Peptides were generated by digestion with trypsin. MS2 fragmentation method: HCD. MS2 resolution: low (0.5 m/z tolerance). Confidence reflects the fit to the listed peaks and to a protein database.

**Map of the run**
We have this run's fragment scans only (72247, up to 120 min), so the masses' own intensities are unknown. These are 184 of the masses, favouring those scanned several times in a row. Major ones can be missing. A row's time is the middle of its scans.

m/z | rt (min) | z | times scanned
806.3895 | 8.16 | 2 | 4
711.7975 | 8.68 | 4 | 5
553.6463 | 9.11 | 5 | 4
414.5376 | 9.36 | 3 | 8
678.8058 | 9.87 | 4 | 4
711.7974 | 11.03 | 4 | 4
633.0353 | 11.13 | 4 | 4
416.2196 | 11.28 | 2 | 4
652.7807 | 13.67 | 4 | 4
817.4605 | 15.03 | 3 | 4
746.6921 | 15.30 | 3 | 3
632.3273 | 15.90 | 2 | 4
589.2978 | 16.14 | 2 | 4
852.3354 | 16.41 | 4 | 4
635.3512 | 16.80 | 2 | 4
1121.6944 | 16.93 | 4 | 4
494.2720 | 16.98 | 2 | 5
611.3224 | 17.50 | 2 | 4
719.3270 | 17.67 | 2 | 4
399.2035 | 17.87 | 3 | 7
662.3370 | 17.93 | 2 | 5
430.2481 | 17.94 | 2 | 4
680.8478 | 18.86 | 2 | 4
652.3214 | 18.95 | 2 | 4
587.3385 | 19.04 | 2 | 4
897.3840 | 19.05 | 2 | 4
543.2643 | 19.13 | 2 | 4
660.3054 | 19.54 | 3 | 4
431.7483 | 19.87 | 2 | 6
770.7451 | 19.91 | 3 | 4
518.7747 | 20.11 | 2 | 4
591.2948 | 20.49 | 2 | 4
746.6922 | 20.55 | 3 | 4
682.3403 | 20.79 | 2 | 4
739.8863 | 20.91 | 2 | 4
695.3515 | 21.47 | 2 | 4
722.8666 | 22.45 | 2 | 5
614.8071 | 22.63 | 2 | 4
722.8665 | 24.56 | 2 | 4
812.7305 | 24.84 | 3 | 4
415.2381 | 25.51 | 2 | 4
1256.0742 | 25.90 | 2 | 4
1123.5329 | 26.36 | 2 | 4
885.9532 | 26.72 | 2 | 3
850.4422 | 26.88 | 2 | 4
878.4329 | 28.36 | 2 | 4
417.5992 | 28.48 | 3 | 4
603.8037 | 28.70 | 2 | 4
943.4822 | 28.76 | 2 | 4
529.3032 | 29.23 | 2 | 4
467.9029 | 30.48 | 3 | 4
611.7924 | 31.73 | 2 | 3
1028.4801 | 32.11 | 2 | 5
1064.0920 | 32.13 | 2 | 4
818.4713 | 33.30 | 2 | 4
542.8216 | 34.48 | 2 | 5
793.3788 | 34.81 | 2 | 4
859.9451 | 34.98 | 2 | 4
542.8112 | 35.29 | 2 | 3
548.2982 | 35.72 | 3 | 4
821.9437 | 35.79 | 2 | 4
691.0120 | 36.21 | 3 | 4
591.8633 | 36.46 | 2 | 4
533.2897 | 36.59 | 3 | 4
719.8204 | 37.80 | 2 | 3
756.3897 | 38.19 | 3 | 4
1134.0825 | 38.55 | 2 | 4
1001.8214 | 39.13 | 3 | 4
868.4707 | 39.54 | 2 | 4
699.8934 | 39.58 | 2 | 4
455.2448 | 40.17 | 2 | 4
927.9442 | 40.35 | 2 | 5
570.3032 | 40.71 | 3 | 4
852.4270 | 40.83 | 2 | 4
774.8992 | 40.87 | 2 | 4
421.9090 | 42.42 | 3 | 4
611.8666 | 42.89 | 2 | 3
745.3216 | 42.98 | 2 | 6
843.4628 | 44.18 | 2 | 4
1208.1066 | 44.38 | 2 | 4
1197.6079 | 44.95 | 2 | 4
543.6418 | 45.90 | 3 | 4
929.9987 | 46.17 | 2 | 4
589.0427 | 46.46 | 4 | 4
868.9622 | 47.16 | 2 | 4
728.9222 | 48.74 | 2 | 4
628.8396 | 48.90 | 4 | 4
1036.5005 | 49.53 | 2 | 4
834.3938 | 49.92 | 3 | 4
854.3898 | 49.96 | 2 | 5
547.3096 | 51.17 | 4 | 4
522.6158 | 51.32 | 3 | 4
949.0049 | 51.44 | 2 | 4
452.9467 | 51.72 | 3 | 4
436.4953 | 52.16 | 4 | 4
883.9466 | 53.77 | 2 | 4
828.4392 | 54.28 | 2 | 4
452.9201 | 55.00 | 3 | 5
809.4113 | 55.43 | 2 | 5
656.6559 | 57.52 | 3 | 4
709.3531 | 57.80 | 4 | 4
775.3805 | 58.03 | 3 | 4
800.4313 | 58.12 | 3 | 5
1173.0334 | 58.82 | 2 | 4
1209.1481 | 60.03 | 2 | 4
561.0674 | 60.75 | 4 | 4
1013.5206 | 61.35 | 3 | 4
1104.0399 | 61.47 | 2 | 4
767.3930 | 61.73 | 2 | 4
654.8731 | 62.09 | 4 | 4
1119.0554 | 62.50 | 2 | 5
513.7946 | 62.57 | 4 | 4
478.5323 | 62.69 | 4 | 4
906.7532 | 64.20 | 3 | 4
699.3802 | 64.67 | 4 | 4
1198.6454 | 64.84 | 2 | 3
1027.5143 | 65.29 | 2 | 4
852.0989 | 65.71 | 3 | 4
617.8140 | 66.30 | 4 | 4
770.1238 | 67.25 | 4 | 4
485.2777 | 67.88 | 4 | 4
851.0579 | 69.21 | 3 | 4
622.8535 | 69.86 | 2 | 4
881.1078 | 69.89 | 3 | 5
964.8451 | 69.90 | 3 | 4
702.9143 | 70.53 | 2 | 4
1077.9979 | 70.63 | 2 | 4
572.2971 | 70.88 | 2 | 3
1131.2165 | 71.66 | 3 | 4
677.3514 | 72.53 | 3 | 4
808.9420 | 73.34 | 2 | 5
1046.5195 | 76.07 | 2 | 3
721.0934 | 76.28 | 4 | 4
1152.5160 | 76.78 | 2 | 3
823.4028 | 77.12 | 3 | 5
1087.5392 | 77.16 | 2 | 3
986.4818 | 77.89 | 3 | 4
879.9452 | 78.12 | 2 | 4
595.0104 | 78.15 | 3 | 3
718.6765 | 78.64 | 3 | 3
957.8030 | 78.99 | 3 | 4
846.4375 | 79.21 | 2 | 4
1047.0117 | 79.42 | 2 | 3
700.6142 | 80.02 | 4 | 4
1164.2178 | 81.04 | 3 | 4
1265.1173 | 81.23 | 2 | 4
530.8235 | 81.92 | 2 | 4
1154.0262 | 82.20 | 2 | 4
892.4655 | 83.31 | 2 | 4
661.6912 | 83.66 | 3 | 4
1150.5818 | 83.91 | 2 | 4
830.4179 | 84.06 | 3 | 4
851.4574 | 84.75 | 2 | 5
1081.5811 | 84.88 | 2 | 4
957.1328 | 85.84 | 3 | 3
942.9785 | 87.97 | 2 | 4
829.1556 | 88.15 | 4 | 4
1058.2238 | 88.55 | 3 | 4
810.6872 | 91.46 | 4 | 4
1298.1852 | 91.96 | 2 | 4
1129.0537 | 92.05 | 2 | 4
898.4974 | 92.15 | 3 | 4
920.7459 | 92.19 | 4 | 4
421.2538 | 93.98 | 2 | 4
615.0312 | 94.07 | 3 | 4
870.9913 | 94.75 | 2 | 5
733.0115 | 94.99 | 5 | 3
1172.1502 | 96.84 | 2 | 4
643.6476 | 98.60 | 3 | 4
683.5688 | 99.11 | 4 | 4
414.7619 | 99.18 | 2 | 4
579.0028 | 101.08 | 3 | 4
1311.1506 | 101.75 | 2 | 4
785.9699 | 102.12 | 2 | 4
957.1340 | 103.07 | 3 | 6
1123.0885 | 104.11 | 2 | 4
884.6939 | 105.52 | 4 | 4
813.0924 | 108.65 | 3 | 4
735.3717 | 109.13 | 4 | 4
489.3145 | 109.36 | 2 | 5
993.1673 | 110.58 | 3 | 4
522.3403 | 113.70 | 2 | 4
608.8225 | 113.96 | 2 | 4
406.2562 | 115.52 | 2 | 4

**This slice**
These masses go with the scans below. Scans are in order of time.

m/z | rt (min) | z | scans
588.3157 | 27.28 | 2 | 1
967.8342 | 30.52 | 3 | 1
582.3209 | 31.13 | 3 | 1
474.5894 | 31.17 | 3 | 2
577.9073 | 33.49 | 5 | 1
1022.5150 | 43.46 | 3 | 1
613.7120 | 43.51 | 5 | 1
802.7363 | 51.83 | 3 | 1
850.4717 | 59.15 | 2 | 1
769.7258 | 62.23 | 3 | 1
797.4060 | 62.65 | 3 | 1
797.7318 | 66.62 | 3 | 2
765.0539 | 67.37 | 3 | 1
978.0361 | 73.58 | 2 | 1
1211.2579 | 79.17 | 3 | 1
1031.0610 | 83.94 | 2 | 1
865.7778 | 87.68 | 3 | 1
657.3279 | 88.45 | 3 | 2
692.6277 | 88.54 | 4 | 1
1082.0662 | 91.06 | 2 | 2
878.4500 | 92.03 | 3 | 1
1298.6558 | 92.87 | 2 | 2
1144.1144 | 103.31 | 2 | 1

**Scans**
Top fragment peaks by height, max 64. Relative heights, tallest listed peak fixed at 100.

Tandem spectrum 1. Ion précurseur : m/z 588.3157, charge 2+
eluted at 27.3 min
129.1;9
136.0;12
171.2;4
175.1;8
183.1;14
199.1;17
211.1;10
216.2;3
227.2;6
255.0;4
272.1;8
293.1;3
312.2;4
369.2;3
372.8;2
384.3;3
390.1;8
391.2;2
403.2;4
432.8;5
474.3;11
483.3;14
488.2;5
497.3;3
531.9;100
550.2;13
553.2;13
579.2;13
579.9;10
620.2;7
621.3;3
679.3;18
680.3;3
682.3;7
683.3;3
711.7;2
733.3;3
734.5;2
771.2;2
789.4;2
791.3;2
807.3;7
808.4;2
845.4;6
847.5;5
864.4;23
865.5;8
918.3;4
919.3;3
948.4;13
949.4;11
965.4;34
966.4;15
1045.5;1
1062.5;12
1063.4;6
Peptide call: LPTGKEFMPR
How sure: 0.99
What each peak is:
y1	175.1
a2	183.1
b2	211.1
y2-NH3	255.0
y2	272.1
b3	312.2
b4	369.2
y3	403.2
y7++	432.8
y8-H2O++	474.3
y8++	483.3
b5	497.3
y9++	531.9
y4	550.2
parent-H2O++	579.2
y5	679.3
y5 13C	680.3
y6-H2O	789.4
y6	807.3
y6 13C	808.4
y7	864.4
y7 13C	865.5
y8-NH3	948.4
y8	965.4
y8 13C	966.4
y9-NH3	1045.5
y9	1062.5
y9 13C	1063.4

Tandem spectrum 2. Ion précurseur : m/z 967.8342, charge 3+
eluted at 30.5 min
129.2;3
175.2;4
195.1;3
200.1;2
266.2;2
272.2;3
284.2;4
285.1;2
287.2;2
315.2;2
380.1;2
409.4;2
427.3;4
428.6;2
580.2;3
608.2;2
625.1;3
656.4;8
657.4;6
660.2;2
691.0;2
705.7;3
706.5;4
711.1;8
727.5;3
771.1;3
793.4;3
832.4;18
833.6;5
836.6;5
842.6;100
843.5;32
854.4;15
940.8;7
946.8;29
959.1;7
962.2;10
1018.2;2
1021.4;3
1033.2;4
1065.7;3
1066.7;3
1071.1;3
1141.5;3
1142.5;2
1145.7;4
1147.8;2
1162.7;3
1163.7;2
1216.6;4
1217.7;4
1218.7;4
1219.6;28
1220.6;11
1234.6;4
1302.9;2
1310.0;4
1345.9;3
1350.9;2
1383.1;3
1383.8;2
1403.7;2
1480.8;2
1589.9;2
Peptide call: HGGQEVYHIHMHLLGGRPLGPM(+15.99)LAHK
How sure: 0.70
Next best: HGGQEVYHIHM(+15.99)HLLGGRPLGPMLAHK, probability 0.15
The doubt is over which residue is modified.
What each peak is, taking the likeliest candidate:
y1-H2O	129.2
b2	195.1
y2	284.2
b4	380.1
b6	608.2
b9	1021.4
b10-NH3	1141.5
b10-NH3 13C	1142.5
y20++	1147.8
b22++	1217.7
b24++	1310.0
y25++	1383.1

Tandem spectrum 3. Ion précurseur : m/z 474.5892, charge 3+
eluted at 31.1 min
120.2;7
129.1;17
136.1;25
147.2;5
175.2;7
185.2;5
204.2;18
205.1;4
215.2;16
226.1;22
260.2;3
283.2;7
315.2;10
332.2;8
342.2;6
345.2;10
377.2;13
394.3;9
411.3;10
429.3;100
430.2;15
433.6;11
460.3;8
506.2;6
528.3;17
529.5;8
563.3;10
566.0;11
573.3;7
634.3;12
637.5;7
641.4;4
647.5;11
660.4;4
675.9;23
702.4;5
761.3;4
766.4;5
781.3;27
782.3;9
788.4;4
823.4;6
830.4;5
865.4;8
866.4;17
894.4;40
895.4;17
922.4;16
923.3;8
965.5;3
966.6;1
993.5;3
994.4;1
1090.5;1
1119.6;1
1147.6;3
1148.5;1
Peptide call: AGYARN(+0.98)FLVPQGK
How sure: 0.95
What each peak is:
F immonium	120.2
b2 or y1-H2O	129.1
Y immonium	136.1
y1	147.2
y2	204.2
y4++	215.2
b5++	260.2
y3-NH3	315.2
y3	332.2
b4-H2O	345.2
y4-H2O	411.3
y4	429.3
y4 13C	430.2
y5	528.3
y10++	566.0
b6	634.3
y6	641.4
y11++	647.5
y12++	675.9
b7	781.3
b7 13C	782.3
y7	788.4
b8	894.4
b8 13C	895.4
b9	993.5
b9 13C	994.4
b10	1090.5

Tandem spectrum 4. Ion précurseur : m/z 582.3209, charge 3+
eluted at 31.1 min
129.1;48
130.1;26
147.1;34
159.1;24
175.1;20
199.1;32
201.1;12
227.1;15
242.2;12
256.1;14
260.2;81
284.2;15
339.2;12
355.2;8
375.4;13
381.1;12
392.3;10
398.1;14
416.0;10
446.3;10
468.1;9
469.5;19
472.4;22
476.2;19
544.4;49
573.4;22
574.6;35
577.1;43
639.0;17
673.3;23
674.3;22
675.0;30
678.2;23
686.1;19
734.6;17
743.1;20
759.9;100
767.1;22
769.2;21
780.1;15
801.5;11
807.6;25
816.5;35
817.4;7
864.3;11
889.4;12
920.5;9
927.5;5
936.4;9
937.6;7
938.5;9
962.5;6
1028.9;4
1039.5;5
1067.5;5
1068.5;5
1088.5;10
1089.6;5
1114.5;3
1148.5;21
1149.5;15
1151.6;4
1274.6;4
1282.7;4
Peptide call: NPWAKPLHQVQADLK
How sure: 0.99
What each peak is:
y1-H2O	129.1
y1	147.1
W immonium	159.1
y2-H2O	242.2
y2	260.2
y3	375.4
b3-NH3	381.1
y7-H2O++	392.3
b3	398.1
y4	446.3
y14+++	544.4
y10++ or y5	574.6
y11++	639.0
y6	673.3
b12++	686.1
b13-H2O++	734.6
y7	801.5
b8-NH3	927.5
y8	938.5
y10	1148.5
y10 13C	1149.5
b11-NH3	1282.7

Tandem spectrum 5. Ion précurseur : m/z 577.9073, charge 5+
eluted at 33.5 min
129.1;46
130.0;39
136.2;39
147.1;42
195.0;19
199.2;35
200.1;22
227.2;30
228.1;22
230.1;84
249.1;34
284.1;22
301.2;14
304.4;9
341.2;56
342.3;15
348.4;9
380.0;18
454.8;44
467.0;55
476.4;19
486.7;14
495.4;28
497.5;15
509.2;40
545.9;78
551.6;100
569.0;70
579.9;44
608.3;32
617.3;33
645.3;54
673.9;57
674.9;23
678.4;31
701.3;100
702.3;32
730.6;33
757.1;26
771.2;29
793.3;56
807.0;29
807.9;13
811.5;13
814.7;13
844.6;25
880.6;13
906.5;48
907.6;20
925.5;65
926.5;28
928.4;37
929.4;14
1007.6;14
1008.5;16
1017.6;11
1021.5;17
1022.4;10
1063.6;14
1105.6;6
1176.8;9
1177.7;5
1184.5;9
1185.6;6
Peptide call: HGGQEVYHIHMHLLGGRPLGPMLAHK
How sure: 0.99
What each peak is:
y1-H2O	129.1
Y immonium	136.2
y1	147.1
b2	195.0
y2	284.1
b4	380.0
b8++	454.8
b5	509.2
b10++	579.9
b6	608.3
y12++	617.3
b11++	645.3
y13++	673.9
y6-H2O	678.4
y14++	730.6
b7	771.2
y21+++	793.3
b22+++	807.0
b23+++	844.6
b9	1021.5
b9 13C	1022.4
y11	1176.8
y11 13C	1177.7

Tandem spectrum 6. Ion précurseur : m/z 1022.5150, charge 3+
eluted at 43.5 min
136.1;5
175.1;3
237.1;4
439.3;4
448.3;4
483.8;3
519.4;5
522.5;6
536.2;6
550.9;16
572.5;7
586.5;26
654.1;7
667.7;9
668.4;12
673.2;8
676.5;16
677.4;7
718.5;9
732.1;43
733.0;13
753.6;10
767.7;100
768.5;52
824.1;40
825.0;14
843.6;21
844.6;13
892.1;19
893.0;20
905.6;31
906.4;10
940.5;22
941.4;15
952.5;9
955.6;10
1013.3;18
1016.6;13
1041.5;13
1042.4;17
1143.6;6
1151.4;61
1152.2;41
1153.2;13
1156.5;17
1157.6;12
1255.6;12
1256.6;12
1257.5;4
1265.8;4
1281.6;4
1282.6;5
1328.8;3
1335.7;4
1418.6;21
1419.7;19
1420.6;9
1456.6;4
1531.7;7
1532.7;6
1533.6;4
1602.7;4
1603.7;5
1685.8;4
Peptide call: HRIVGIHTEGAYQAIYVDTPGLHMEEK isolated at M+1
How sure: 0.75
Next best: HRIVGIHTEGAYQ(+0.98)AIYVDTPGLHMEEK, probability 0.05
Either deamidation, or the instrument picked a heavier isotope.
What each peak is, taking the likeliest candidate:
Y immonium	136.1
b9++	522.5
y4	536.2
b10++	550.9
b11++	586.5
b12++	667.7
y5	673.2
b6	676.5
b6 13C	677.4
b13++	732.1
b14++	767.7
b15++	824.1
b16++	905.6
y8	940.5
y8 13C	941.4
y9	1041.5
a11	1143.6
y10	1156.5
y10 13C	1157.6
y11	1255.6
y11 13C	1256.6
y12	1418.6
y12 13C	1419.7
y13	1531.7
y13 13C	1532.7
y14	1602.7

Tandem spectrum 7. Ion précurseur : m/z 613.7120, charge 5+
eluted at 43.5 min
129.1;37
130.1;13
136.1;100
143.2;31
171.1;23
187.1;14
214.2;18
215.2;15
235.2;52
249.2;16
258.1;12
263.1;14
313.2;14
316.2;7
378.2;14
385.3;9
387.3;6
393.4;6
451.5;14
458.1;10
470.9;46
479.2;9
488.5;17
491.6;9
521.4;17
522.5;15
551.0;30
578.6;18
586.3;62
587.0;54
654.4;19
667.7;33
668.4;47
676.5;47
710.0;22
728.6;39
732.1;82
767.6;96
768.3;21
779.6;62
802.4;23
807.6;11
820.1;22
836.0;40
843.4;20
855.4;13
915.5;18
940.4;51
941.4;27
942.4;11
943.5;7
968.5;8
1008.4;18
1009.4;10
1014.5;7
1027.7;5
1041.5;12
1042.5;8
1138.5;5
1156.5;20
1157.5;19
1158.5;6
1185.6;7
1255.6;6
Peptide call: HRIVGIHTEGAYQAIYVDTPGLHMEEK
How sure: 0.99
What each peak is:
y1-H2O	129.1
Y immonium	136.1
y2-H2O	258.1
y3-H2O	387.3
b8++	458.1
y8++	470.9
b13+++ or b4-H2O	488.5
y9++	521.4
b10++	551.0
b11++	586.3
b12++	667.7
b6	676.5
y12++	710.0
b13++	732.1
b14++	767.6
y7	843.4
y8	940.4
y8 13C	941.4
y9	1041.5
y9 13C	1042.5
y10-H2O	1138.5
y10	1156.5
y11	1255.6

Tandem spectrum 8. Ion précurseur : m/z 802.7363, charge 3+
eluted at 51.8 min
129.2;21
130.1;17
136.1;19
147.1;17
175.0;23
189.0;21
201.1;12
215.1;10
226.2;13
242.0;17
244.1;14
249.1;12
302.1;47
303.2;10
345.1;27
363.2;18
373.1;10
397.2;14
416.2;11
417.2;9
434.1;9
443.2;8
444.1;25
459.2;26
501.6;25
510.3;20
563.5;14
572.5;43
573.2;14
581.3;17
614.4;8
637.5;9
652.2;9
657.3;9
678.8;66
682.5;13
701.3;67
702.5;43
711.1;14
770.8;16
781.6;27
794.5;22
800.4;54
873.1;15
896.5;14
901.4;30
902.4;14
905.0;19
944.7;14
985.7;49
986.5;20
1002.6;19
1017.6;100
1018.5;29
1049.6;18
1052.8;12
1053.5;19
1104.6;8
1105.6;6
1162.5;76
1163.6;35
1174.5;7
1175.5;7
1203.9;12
Peptide call: MGIAPQQM(+15.99)LFVGDSRNDIQAAK
How sure: 0.99
What each peak is:
y1	147.1
b2	189.0
y2-NH3	201.1
b3	302.1
b4	373.1
b6-NH3	581.3
y12++	637.5
y18+++	678.8
y13++	711.1
y16++	905.0
y9	1002.6
y18++	1017.6
y19++	1053.5
y11	1174.5

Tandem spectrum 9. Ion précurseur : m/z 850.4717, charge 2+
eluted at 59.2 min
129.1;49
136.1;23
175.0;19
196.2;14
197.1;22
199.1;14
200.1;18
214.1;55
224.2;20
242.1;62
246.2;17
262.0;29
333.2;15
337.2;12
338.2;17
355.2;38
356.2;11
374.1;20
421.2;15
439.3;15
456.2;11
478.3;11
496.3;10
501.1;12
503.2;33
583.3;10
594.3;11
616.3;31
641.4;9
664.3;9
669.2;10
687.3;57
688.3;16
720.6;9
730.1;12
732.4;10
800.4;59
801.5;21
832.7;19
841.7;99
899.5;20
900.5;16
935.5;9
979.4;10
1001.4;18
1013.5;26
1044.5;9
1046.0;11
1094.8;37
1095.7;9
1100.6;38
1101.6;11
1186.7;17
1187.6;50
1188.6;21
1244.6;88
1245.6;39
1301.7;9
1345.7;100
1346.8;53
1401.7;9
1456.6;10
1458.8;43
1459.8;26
Peptide call: QLLTGSSNVLALEQAR
How sure: 0.99
What each peak is:
y1	175.0
a2	214.1
b2-H2O	224.2
b2	242.1
y2	246.2
b3-H2O	337.2
b3-NH3	338.2
b3	355.2
b3 13C	356.2
y3	374.1
b4-NH3	439.3
b4	456.2
b5-NH3	496.3
y4	503.2
b6-NH3	583.3
y11++	594.3
y5	616.3
y6 or b7	687.3
y14++	730.1
y7	800.4
y7 13C	801.5
parent-H2O++	841.7
y8	899.5
y9 or b10	1013.5
y10	1100.6
y10 13C	1101.6
y11	1187.6
y11 13C	1188.6
y12	1244.6
y12 13C	1245.6
y13	1345.7
y13 13C	1346.8
y14	1458.8
y14 13C	1459.8

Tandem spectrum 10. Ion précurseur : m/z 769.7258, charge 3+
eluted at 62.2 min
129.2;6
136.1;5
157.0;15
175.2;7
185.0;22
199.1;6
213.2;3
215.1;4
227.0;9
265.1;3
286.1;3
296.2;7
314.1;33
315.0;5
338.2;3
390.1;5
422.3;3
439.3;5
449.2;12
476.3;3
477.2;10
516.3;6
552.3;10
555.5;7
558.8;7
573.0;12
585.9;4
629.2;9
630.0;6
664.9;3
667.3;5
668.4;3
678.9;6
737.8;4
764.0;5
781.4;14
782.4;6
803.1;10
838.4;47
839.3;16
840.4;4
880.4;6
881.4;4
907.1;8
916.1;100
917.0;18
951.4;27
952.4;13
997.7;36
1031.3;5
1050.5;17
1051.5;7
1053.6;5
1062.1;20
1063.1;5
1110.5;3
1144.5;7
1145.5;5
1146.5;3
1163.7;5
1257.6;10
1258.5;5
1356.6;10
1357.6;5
Peptide call: SPEYPDGRD(+14.02)IIVIGNDITYR
How sure: 0.70
Next best: SPEYPD(+14.02)GRDIIVIGNDITYR, probability 0.15
The doubt is over which residue is modified.
What each peak is, taking the likeliest candidate:
Y immonium	136.1
a2 or y1-H2O	157.0
y1	175.2
b2	185.0
a3	286.1
b3-H2O	296.2
b3	314.1
y2	338.2
y3	439.3
a4	449.2
y8++	476.3
b4	477.2
b9++	516.3
y4	552.3
b10++	573.0
b11++	629.2
y5	667.3
b12++	678.9
y6	781.4
y6 13C	782.4
y7	838.4
y7 13C	839.3
y16-H2O++	907.1
y16++	916.1
y8	951.4
y8 13C	952.4
y17++	997.7
b9	1031.3
y9	1050.5
y9 13C	1051.5
y18++	1062.1
y19++	1110.5
b10	1144.5
b10 13C	1145.5
y10	1163.7
b11	1257.6
b11 13C	1258.5
b12	1356.6
b12 13C	1357.6

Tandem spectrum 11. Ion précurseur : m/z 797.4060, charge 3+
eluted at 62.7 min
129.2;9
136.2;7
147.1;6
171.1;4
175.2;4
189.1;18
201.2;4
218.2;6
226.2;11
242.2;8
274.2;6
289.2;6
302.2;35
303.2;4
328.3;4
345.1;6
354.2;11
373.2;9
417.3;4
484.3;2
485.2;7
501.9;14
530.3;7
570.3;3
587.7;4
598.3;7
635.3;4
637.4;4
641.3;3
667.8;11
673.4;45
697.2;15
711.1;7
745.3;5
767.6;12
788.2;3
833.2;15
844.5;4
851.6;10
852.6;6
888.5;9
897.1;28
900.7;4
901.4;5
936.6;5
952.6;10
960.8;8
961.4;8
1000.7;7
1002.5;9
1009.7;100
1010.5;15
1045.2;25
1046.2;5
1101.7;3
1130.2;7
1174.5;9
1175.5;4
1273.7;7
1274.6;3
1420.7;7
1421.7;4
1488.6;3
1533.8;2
Against scan 8, this peptide measures about 15.99 Da lighter. Shared peaks include scan 8's b2, b3, b4, y1, y9, y11 and y13++. Moved by the same mass, divided by the ion's charge: scan 8's y16++ to 897.1, y18++ to 1009.7, y18+++ to 673.4, y19++ to 1045.2.
Peptide call: MGIAPQQMLFVGDSRNDIQAAK
How sure: 0.99
What each peak is:
y1-H2O	129.2
y1	147.1
b2-H2O	171.1
b2	189.1
y2-NH3	201.2
y2	218.2
a3	274.2
y3	289.2
b3	302.2
b4	373.2
y4	417.3
y9++	501.9
y5	530.3
a6	570.3
y11++	587.7
b6	598.3
y18+++	673.4
y19+++	697.2
y13++	711.1
y14++	767.6
y15++	833.2
y16++	897.1
y17++	961.4
y9	1002.5
y18++	1009.7
y19++	1045.2
y20++	1101.7
y21++	1130.2
y11	1174.5
y11 13C	1175.5
y13	1420.7
y13 13C	1421.7
y14	1533.8

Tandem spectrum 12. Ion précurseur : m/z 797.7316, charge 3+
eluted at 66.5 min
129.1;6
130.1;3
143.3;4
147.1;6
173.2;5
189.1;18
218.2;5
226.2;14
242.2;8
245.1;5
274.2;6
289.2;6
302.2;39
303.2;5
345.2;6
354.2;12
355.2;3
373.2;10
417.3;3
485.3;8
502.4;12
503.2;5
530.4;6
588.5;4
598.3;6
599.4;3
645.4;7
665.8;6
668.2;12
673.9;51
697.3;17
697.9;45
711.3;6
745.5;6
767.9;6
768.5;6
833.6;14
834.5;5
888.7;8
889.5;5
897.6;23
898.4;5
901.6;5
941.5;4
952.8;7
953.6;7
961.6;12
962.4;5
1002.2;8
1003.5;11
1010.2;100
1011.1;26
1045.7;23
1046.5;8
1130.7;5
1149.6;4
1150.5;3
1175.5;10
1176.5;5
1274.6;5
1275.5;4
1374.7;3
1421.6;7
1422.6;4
Relative to scan 11, the neutral mass is about 0.98 Da heavier. The peaks in common include scan 11's y4, y5, y13++, y14++, y15++, y17++, y18++ and y19+++.
Peptide call: MGIAPQQMLFVGDSRN(+0.98)DIQAAK
How sure: 0.95
What each peak is:
y1-H2O	129.1
y1	147.1
b2	189.1
y2	218.2
a3	274.2
y3	289.2
b3	302.2
b4	373.2
y4	417.3
y9++	502.4
y5	530.4
y11++	588.5
b6	598.3
b6 13C	599.4
y6	645.4
y18+++	673.9
y19+++	697.3
y13++	711.3
y14++	767.9
y15++	833.6
y16++	897.6
y17++	961.6
y9	1003.5
y18++	1010.2
y19++	1045.7
y21++	1130.7
y11	1175.5
y11 13C	1176.5
y12	1274.6
y12 13C	1275.5
y13	1421.6
y13 13C	1422.6

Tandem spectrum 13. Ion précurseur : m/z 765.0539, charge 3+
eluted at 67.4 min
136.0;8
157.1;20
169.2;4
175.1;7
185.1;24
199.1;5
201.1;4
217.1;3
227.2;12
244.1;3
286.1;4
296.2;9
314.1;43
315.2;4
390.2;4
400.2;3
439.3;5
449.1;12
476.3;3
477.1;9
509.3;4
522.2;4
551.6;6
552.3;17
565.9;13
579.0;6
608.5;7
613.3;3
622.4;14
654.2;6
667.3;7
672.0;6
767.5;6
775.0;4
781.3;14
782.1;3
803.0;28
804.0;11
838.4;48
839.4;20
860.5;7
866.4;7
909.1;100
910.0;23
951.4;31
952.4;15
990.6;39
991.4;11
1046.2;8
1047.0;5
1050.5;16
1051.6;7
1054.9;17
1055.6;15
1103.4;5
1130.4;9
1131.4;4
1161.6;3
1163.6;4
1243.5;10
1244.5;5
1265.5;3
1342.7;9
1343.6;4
Peptide call: SPEYPDGRDIIVIGNDITYR
How sure: 0.99
What each peak is:
Y immonium	136.0
a2 or y1-H2O	157.1
y1	175.1
b2	185.1
a3	286.1
b3-H2O	296.2
b3	314.1
y3	439.3
a4	449.1
y8++	476.3
b4	477.1
b9++	509.3
y4	552.3
b10++	565.9
b11-H2O++	613.3
b11++	622.4
y5	667.3
b12++	672.0
y6	781.3
y6 13C	782.1
y14++	803.0
y7	838.4
y7 13C	839.4
y15++	860.5
y16++	909.1
y8	951.4
y8 13C	952.4
y17++	990.6
y9	1050.5
y9 13C	1051.6
y18++	1054.9
b10	1130.4
b10 13C	1131.4
y10	1163.6
b11	1243.5
b11 13C	1244.5
b12	1342.7
b12 13C	1343.6

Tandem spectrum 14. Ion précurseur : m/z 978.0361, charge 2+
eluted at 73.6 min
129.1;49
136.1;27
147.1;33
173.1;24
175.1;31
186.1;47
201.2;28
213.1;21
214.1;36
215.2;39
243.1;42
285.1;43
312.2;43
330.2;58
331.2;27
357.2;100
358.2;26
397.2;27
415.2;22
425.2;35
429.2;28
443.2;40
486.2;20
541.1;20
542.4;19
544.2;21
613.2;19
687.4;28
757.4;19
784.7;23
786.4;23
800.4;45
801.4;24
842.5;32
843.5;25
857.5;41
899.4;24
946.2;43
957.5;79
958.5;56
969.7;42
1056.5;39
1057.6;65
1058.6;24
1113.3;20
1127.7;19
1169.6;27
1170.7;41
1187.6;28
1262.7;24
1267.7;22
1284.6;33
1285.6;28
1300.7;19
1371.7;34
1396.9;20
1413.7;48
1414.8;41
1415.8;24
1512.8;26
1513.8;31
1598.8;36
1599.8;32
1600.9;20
Peptide call: LESLVEDLVN(+0.98)RSIEPLK
How sure: 0.80
What each peak is:
y1-H2O	129.1
y1	147.1
a2	215.2
b2	243.1
b3-H2O	312.2
b3	330.2
y3	357.2
y3 13C	358.2
a4	415.2
b4-H2O	425.2
b4	443.2
y4	486.2
b5	542.4
y13++	757.4
b7	786.4
y7	842.5
b8	899.4
y8	957.5
y8 13C	958.5
y9	1056.5
y10	1169.6
y11-NH3	1267.7
y11	1284.6
y11 13C	1285.6
y12	1413.7
y12 13C	1414.8
y13	1512.8
b14	1598.8
b14 13C	1599.8

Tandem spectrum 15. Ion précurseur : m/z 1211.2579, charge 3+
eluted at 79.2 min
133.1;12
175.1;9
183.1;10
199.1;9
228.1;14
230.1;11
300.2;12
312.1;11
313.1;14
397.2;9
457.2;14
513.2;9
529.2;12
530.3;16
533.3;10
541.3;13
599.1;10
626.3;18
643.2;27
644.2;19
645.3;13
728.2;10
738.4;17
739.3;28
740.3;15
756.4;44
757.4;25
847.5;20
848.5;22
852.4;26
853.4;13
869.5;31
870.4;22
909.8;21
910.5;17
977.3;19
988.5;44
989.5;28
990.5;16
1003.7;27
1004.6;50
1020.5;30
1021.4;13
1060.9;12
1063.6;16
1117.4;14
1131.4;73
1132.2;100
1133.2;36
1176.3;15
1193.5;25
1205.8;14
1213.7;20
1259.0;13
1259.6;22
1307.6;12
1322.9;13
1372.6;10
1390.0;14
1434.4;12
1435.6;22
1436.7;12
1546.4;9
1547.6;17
Peptide call: TPITQGTGVN(+0.98)FPIGEIPSQPYYHDMNSGVNLQR
How sure: 0.50
Next best: TPITQGTGVNFPIGEIPSQ(+0.98)PYYHDMNSGVNLQR, probability 0.10; TPITQ(+0.98)GTGVNFPIGEIPSQPYYHDMNSGVNLQR, probability 0.05; TPITQGTGVNFPIGEIPSQPYYHDMNSGVNLQR isolated at M+1, probability 0.05
What each peak is, taking the likeliest candidate:
y1	175.1
b2	199.1
b3	312.1
y4-NH3 or a5	513.2
y4	530.3
b5	541.3
b8-H2O	738.4
b8-NH3	739.3
b8-NH3 13C	740.3
b8	756.4
b8 13C	757.4
y14++	847.5
y8-H2O	869.5
y8-H2O 13C	870.4
y17++	1003.7
b11	1117.4
b24++	1307.6
y28++	1546.4

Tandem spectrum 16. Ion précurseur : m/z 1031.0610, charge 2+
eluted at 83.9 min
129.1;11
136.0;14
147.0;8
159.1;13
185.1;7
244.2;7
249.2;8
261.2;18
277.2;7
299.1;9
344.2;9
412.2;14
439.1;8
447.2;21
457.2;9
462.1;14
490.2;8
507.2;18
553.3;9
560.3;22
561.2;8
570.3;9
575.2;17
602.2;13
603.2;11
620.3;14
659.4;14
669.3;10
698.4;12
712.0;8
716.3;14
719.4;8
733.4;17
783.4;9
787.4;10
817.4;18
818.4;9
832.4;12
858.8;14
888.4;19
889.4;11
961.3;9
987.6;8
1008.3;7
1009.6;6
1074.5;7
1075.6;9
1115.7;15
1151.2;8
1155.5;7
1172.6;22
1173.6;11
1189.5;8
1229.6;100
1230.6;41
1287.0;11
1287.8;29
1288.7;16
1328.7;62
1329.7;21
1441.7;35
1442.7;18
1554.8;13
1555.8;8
Peptide call: YGTNALLVGGGAVAGTVLWNK
How sure: 0.99
What each peak is:
y1-H2O	129.1
y1	147.0
W immonium	159.1
y2-NH3	244.2
y2	261.2
y3	447.2
b5-NH3	490.2
b5	507.2
y4	560.3
y4 13C	561.2
b6-H2O	602.2
b6	620.3
y5	659.4
b7-NH3	716.3
b7	733.4
y7	817.4
y7 13C	818.4
b8	832.4
y8	888.4
y9	987.6
b12	1074.5
y11	1115.7
y12	1172.6
y13	1229.6
y13 13C	1230.6
y14	1328.7
y14 13C	1329.7
y15	1441.7
y15 13C	1442.7
y16	1554.8
y16 13C	1555.8

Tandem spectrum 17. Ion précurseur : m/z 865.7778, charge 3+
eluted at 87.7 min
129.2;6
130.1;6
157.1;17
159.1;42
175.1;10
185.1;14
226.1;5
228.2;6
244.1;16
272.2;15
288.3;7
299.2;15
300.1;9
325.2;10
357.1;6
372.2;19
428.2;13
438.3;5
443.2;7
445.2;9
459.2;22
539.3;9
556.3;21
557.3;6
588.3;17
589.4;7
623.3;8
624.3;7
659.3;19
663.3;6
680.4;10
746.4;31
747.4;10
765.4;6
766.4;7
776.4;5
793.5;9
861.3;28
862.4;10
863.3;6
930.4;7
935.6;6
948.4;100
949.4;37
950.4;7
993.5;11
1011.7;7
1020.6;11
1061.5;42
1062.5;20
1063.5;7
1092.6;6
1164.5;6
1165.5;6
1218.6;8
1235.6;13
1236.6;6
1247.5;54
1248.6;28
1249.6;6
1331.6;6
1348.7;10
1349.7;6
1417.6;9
Peptide call: AINEQPLNLGQGIWLSDSAEGNLR
How sure: 0.99
What each peak is:
a2 or y1-H2O	157.1
W immonium	159.1
y1	175.1
b2	185.1
y2	288.3
b3	299.2
b4	428.2
y4	459.2
b5-NH3	539.3
b5	556.3
b5 13C	557.3
y5	588.3
y5 13C	589.4
y6	659.3
y7	746.4
y7 13C	747.4
b7	766.4
y8	861.3
y9-H2O	930.4
y9	948.4
y9 13C	949.4
b9	993.5
y19-H2O++	1011.7
y19++	1020.6
y10	1061.5
y10 13C	1062.5
b12-NH3	1218.6
b12	1235.6
b12 13C	1236.6
y11	1247.5
y11 13C	1248.6
b13	1348.7
b13 13C	1349.7
y13	1417.6

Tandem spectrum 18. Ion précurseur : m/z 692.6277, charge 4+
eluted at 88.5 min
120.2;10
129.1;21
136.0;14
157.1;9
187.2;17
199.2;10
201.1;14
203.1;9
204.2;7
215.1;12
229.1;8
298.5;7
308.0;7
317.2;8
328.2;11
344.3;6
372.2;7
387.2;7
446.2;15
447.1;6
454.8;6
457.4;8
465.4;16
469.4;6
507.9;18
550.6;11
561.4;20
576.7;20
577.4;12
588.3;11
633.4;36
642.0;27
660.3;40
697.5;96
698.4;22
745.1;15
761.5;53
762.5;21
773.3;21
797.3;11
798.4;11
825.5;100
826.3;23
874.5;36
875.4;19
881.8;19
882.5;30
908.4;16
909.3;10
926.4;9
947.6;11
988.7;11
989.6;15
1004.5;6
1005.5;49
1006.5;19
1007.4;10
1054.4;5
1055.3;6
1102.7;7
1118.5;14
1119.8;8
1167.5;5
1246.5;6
Peptide call: RPGTTTPARVDLQQQIMTIVDELGK
How sure: 0.99
What each peak is:
a1 or y1-H2O	129.1
y3	317.2
y7++	387.2
y4	446.2
y4 13C	447.1
b13+++	465.4
y5	561.4
b16+++	588.3
b12++	633.4
y6	660.3
b13++	697.5
b14++	761.5
y7	773.3
b15++	825.5
y8	874.5
y8 13C	875.4
b16++	881.8
b17++	947.6
y9	1005.5
y9 13C	1006.5
y10	1118.5

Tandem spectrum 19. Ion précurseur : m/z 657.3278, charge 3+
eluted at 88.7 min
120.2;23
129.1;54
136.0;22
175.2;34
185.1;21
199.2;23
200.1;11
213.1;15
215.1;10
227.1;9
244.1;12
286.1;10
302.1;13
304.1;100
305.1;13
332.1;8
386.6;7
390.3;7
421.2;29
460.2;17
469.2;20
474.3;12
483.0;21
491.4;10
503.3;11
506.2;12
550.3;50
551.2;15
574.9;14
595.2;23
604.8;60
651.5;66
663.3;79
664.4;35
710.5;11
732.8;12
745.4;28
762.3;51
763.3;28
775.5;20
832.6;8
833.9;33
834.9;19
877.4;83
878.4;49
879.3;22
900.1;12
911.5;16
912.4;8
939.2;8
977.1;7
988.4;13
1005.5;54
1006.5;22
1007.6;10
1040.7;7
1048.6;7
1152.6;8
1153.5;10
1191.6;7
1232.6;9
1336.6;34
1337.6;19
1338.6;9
Peptide call: (+43.01)-METTKPSFQDVLEFVR
How sure: 0.60
What each peak is:
F immonium	120.2
y1	175.2
b2-H2O	286.1
b2	304.1
y5++	332.1
y3	421.2
b8-H2O++	474.3
b8++ or y12-H2O+++	483.0
y8++	503.3
b4	506.2
y4	550.3
y4 13C	551.2
b10++	604.8
parent-H2O+++	651.5
y5	663.3
y5 13C	664.4
y12++	732.8
y6-NH3	745.4
y6	762.3
y6 13C	763.3
b13++	775.5
y14++	833.9
y7	877.4
y7 13C	878.4
y8	1005.5
y8 13C	1006.5
y9	1152.6
b10-NH3	1191.6
y11	1336.6
y11 13C	1337.6

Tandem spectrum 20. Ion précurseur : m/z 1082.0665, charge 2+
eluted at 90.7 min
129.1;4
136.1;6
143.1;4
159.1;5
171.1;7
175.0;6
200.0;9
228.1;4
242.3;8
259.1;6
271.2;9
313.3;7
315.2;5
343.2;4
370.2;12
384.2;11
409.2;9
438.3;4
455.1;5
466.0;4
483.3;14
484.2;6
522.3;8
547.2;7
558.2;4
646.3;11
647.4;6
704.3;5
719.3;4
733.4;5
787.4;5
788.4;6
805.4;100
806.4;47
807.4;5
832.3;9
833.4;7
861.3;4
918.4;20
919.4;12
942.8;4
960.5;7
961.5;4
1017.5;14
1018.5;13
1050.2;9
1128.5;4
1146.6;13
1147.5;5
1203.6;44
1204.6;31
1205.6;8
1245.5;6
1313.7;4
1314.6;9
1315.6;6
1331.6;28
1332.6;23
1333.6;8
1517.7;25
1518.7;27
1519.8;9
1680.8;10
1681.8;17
Peptide call: VAAQLYWQGEVIPGEISFR
How sure: 0.99
What each peak is:
Y immonium	136.1
a2	143.1
W immonium	159.1
b2	171.1
y1	175.0
b3	242.3
b4	370.2
y3	409.2
a5	455.1
b5	483.3
b5 13C	484.2
y4	522.3
b6	646.3
b6 13C	647.4
y7-H2O	787.4
y7-NH3	788.4
y7	805.4
y7 13C	806.4
b7	832.3
y8	918.4
y8 13C	919.4
b8	960.5
y9 or b9	1017.5
b10-H2O	1128.5
y10	1146.6
y10 13C	1147.5
y11	1203.6
y11 13C	1204.6
b11	1245.5
y12-H2O	1313.7
y12-NH3	1314.6
y12-NH3 13C	1315.6
y12	1331.6
y12 13C	1332.6
y13	1517.7
y13 13C	1518.7
y14	1680.8

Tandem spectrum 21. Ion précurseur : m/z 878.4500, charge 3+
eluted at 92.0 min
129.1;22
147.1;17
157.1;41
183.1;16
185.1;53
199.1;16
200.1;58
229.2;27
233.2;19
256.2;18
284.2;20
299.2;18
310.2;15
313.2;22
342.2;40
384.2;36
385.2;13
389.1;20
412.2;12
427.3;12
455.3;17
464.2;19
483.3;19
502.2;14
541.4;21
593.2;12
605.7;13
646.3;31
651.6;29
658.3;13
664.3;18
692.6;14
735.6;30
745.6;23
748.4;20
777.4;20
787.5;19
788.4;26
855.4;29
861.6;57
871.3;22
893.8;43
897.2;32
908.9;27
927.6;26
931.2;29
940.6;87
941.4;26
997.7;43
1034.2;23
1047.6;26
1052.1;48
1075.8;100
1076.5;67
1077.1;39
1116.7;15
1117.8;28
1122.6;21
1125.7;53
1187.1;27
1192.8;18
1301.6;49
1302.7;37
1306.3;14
Peptide call: AIAQVGTISAN(+0.98)SDETVGKLIAEAMDK
How sure: 0.65
What each peak is:
y1	147.1
a2	157.1
b2	185.1
b3	256.2
b4	384.2
b4 13C	385.2
y7++	389.1
a5	455.3
y4	464.2
b5	483.3
y5	593.2
y6	664.3
y7	777.4
y16++	861.6
y17++	897.2
y18++	940.6
y20++	1047.6
y10 or y21++	1075.8
y22-H2O++	1116.7
y22++	1125.7

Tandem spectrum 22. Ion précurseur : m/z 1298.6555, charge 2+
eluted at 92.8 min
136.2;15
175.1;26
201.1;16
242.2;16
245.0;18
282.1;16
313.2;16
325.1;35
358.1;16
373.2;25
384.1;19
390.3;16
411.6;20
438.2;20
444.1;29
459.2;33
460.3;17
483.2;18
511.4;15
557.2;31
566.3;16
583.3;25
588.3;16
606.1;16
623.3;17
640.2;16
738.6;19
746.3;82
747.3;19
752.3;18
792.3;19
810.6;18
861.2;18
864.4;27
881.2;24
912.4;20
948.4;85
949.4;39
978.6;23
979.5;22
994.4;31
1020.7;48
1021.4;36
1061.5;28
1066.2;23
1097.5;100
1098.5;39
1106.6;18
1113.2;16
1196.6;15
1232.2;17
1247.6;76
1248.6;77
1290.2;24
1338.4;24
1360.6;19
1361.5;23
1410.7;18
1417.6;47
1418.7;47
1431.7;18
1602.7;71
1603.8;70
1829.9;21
Against scan 17, the neutral mass is about 0.98 Da heavier. Recurring here: that scan's y5, y7, y8, y9, y10, y11, y13 and y19++.
Peptide call: AIN(+0.98)EQPLNLGQGIWLSDSAEGNLR
How sure: 0.55
Next best: AINEQ(+0.98)PLNLGQGIWLSDSAEGNLR, probability 0.40
The doubt is over which residue is modified.
What each peak is, taking the likeliest candidate:
y1	175.1
b3-H2O	282.1
y3-H2O	384.1
y4	459.2
b5	557.2
y5	588.3
y7	746.3
y7 13C	747.3
y8	861.2
b8-NH3	864.4
y9	948.4
y9 13C	949.4
b9	994.4
y19++	1020.7
y10	1061.5
y11	1247.6
y12	1360.6
y13	1417.6
y13 13C	1418.7
y15	1602.7
y15 13C	1603.8
y17	1829.9

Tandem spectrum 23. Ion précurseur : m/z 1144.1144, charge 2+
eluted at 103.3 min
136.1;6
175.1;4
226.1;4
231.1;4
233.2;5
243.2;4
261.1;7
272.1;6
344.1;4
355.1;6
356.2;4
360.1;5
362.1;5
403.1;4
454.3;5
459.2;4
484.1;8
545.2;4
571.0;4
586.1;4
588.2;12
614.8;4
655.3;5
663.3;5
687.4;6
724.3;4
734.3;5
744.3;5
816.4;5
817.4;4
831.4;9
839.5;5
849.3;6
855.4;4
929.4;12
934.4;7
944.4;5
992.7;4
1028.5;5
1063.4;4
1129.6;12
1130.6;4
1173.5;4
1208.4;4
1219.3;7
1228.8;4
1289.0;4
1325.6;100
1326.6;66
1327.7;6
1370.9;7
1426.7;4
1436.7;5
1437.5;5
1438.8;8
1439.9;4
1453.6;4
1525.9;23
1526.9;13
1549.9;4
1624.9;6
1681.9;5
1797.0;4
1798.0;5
Peptide call: IFTEDGVSIPVTVIEVEANRV
How sure: 0.99
What each peak is:
a2	233.2
b2-H2O	243.2
b2	261.1
b3-H2O	344.1
b3	362.1
y4	459.2
y5 or b5-H2O	588.2
y11++	614.8
y6	687.4
a7	734.3
b7-H2O	744.3
y7	816.4
b8-H2O	831.4
b8	849.3
y8	929.4
a9	934.4
b9-H2O	944.4
y9	1028.5
y10	1129.6
y11	1228.8
y12	1325.6
y12 13C	1326.6
y13	1438.8
y13 13C	1439.9
b14-H2O	1453.6
y14	1525.9
y14 13C	1526.9
y15	1624.9
y17	1797.0

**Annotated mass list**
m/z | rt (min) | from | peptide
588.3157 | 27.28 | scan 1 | LPTGKEFMPR
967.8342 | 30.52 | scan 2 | HGGQEVYHIHMHLLGGRPLGPM(+15.99)LAHK (site uncertain)
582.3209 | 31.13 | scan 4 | NPWAKPLHQVQADLK
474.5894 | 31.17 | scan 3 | AGYARN(+0.98)FLVPQGK
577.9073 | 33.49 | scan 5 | HGGQEVYHIHMHLLGGRPLGPMLAHK
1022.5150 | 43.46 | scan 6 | HRIVGIHTEGAYQAIYVDTPGLHMEEK isolated at M+1 (uncertain)
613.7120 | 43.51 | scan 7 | HRIVGIHTEGAYQAIYVDTPGLHMEEK
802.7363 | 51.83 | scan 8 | MGIAPQQM(+15.99)LFVGDSRNDIQAAK
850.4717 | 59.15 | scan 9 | QLLTGSSNVLALEQAR
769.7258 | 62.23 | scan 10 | SPEYPDGRD(+14.02)IIVIGNDITYR (site uncertain)
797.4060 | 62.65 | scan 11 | MGIAPQQMLFVGDSRNDIQAAK
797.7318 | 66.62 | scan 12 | MGIAPQQMLFVGDSRN(+0.98)DIQAAK
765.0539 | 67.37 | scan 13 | SPEYPDGRDIIVIGNDITYR
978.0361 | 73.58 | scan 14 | LESLVEDLVN(+0.98)RSIEPLK (uncertain)
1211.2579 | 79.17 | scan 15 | TPITQGTGVN(+0.98)FPIGEIPSQPYYHDMNSGVNLQR (uncertain)
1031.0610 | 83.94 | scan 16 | YGTNALLVGGGAVAGTVLWNK
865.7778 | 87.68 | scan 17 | AINEQPLNLGQGIWLSDSAEGNLR
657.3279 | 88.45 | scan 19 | (+43.01)-METTKPSFQDVLEFVR (uncertain)
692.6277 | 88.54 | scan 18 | RPGTTTPARVDLQQQIMTIVDELGK
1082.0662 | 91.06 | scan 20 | VAAQLYWQGEVIPGEISFR
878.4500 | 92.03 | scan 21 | AIAQVGTISAN(+0.98)SDETVGKLIAEAMDK (uncertain)
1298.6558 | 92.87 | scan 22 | AIN(+0.98)EQPLNLGQGIWLSDSAEGNLR (site uncertain)
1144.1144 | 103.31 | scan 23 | IFTEDGVSIPVTVIEVEANRV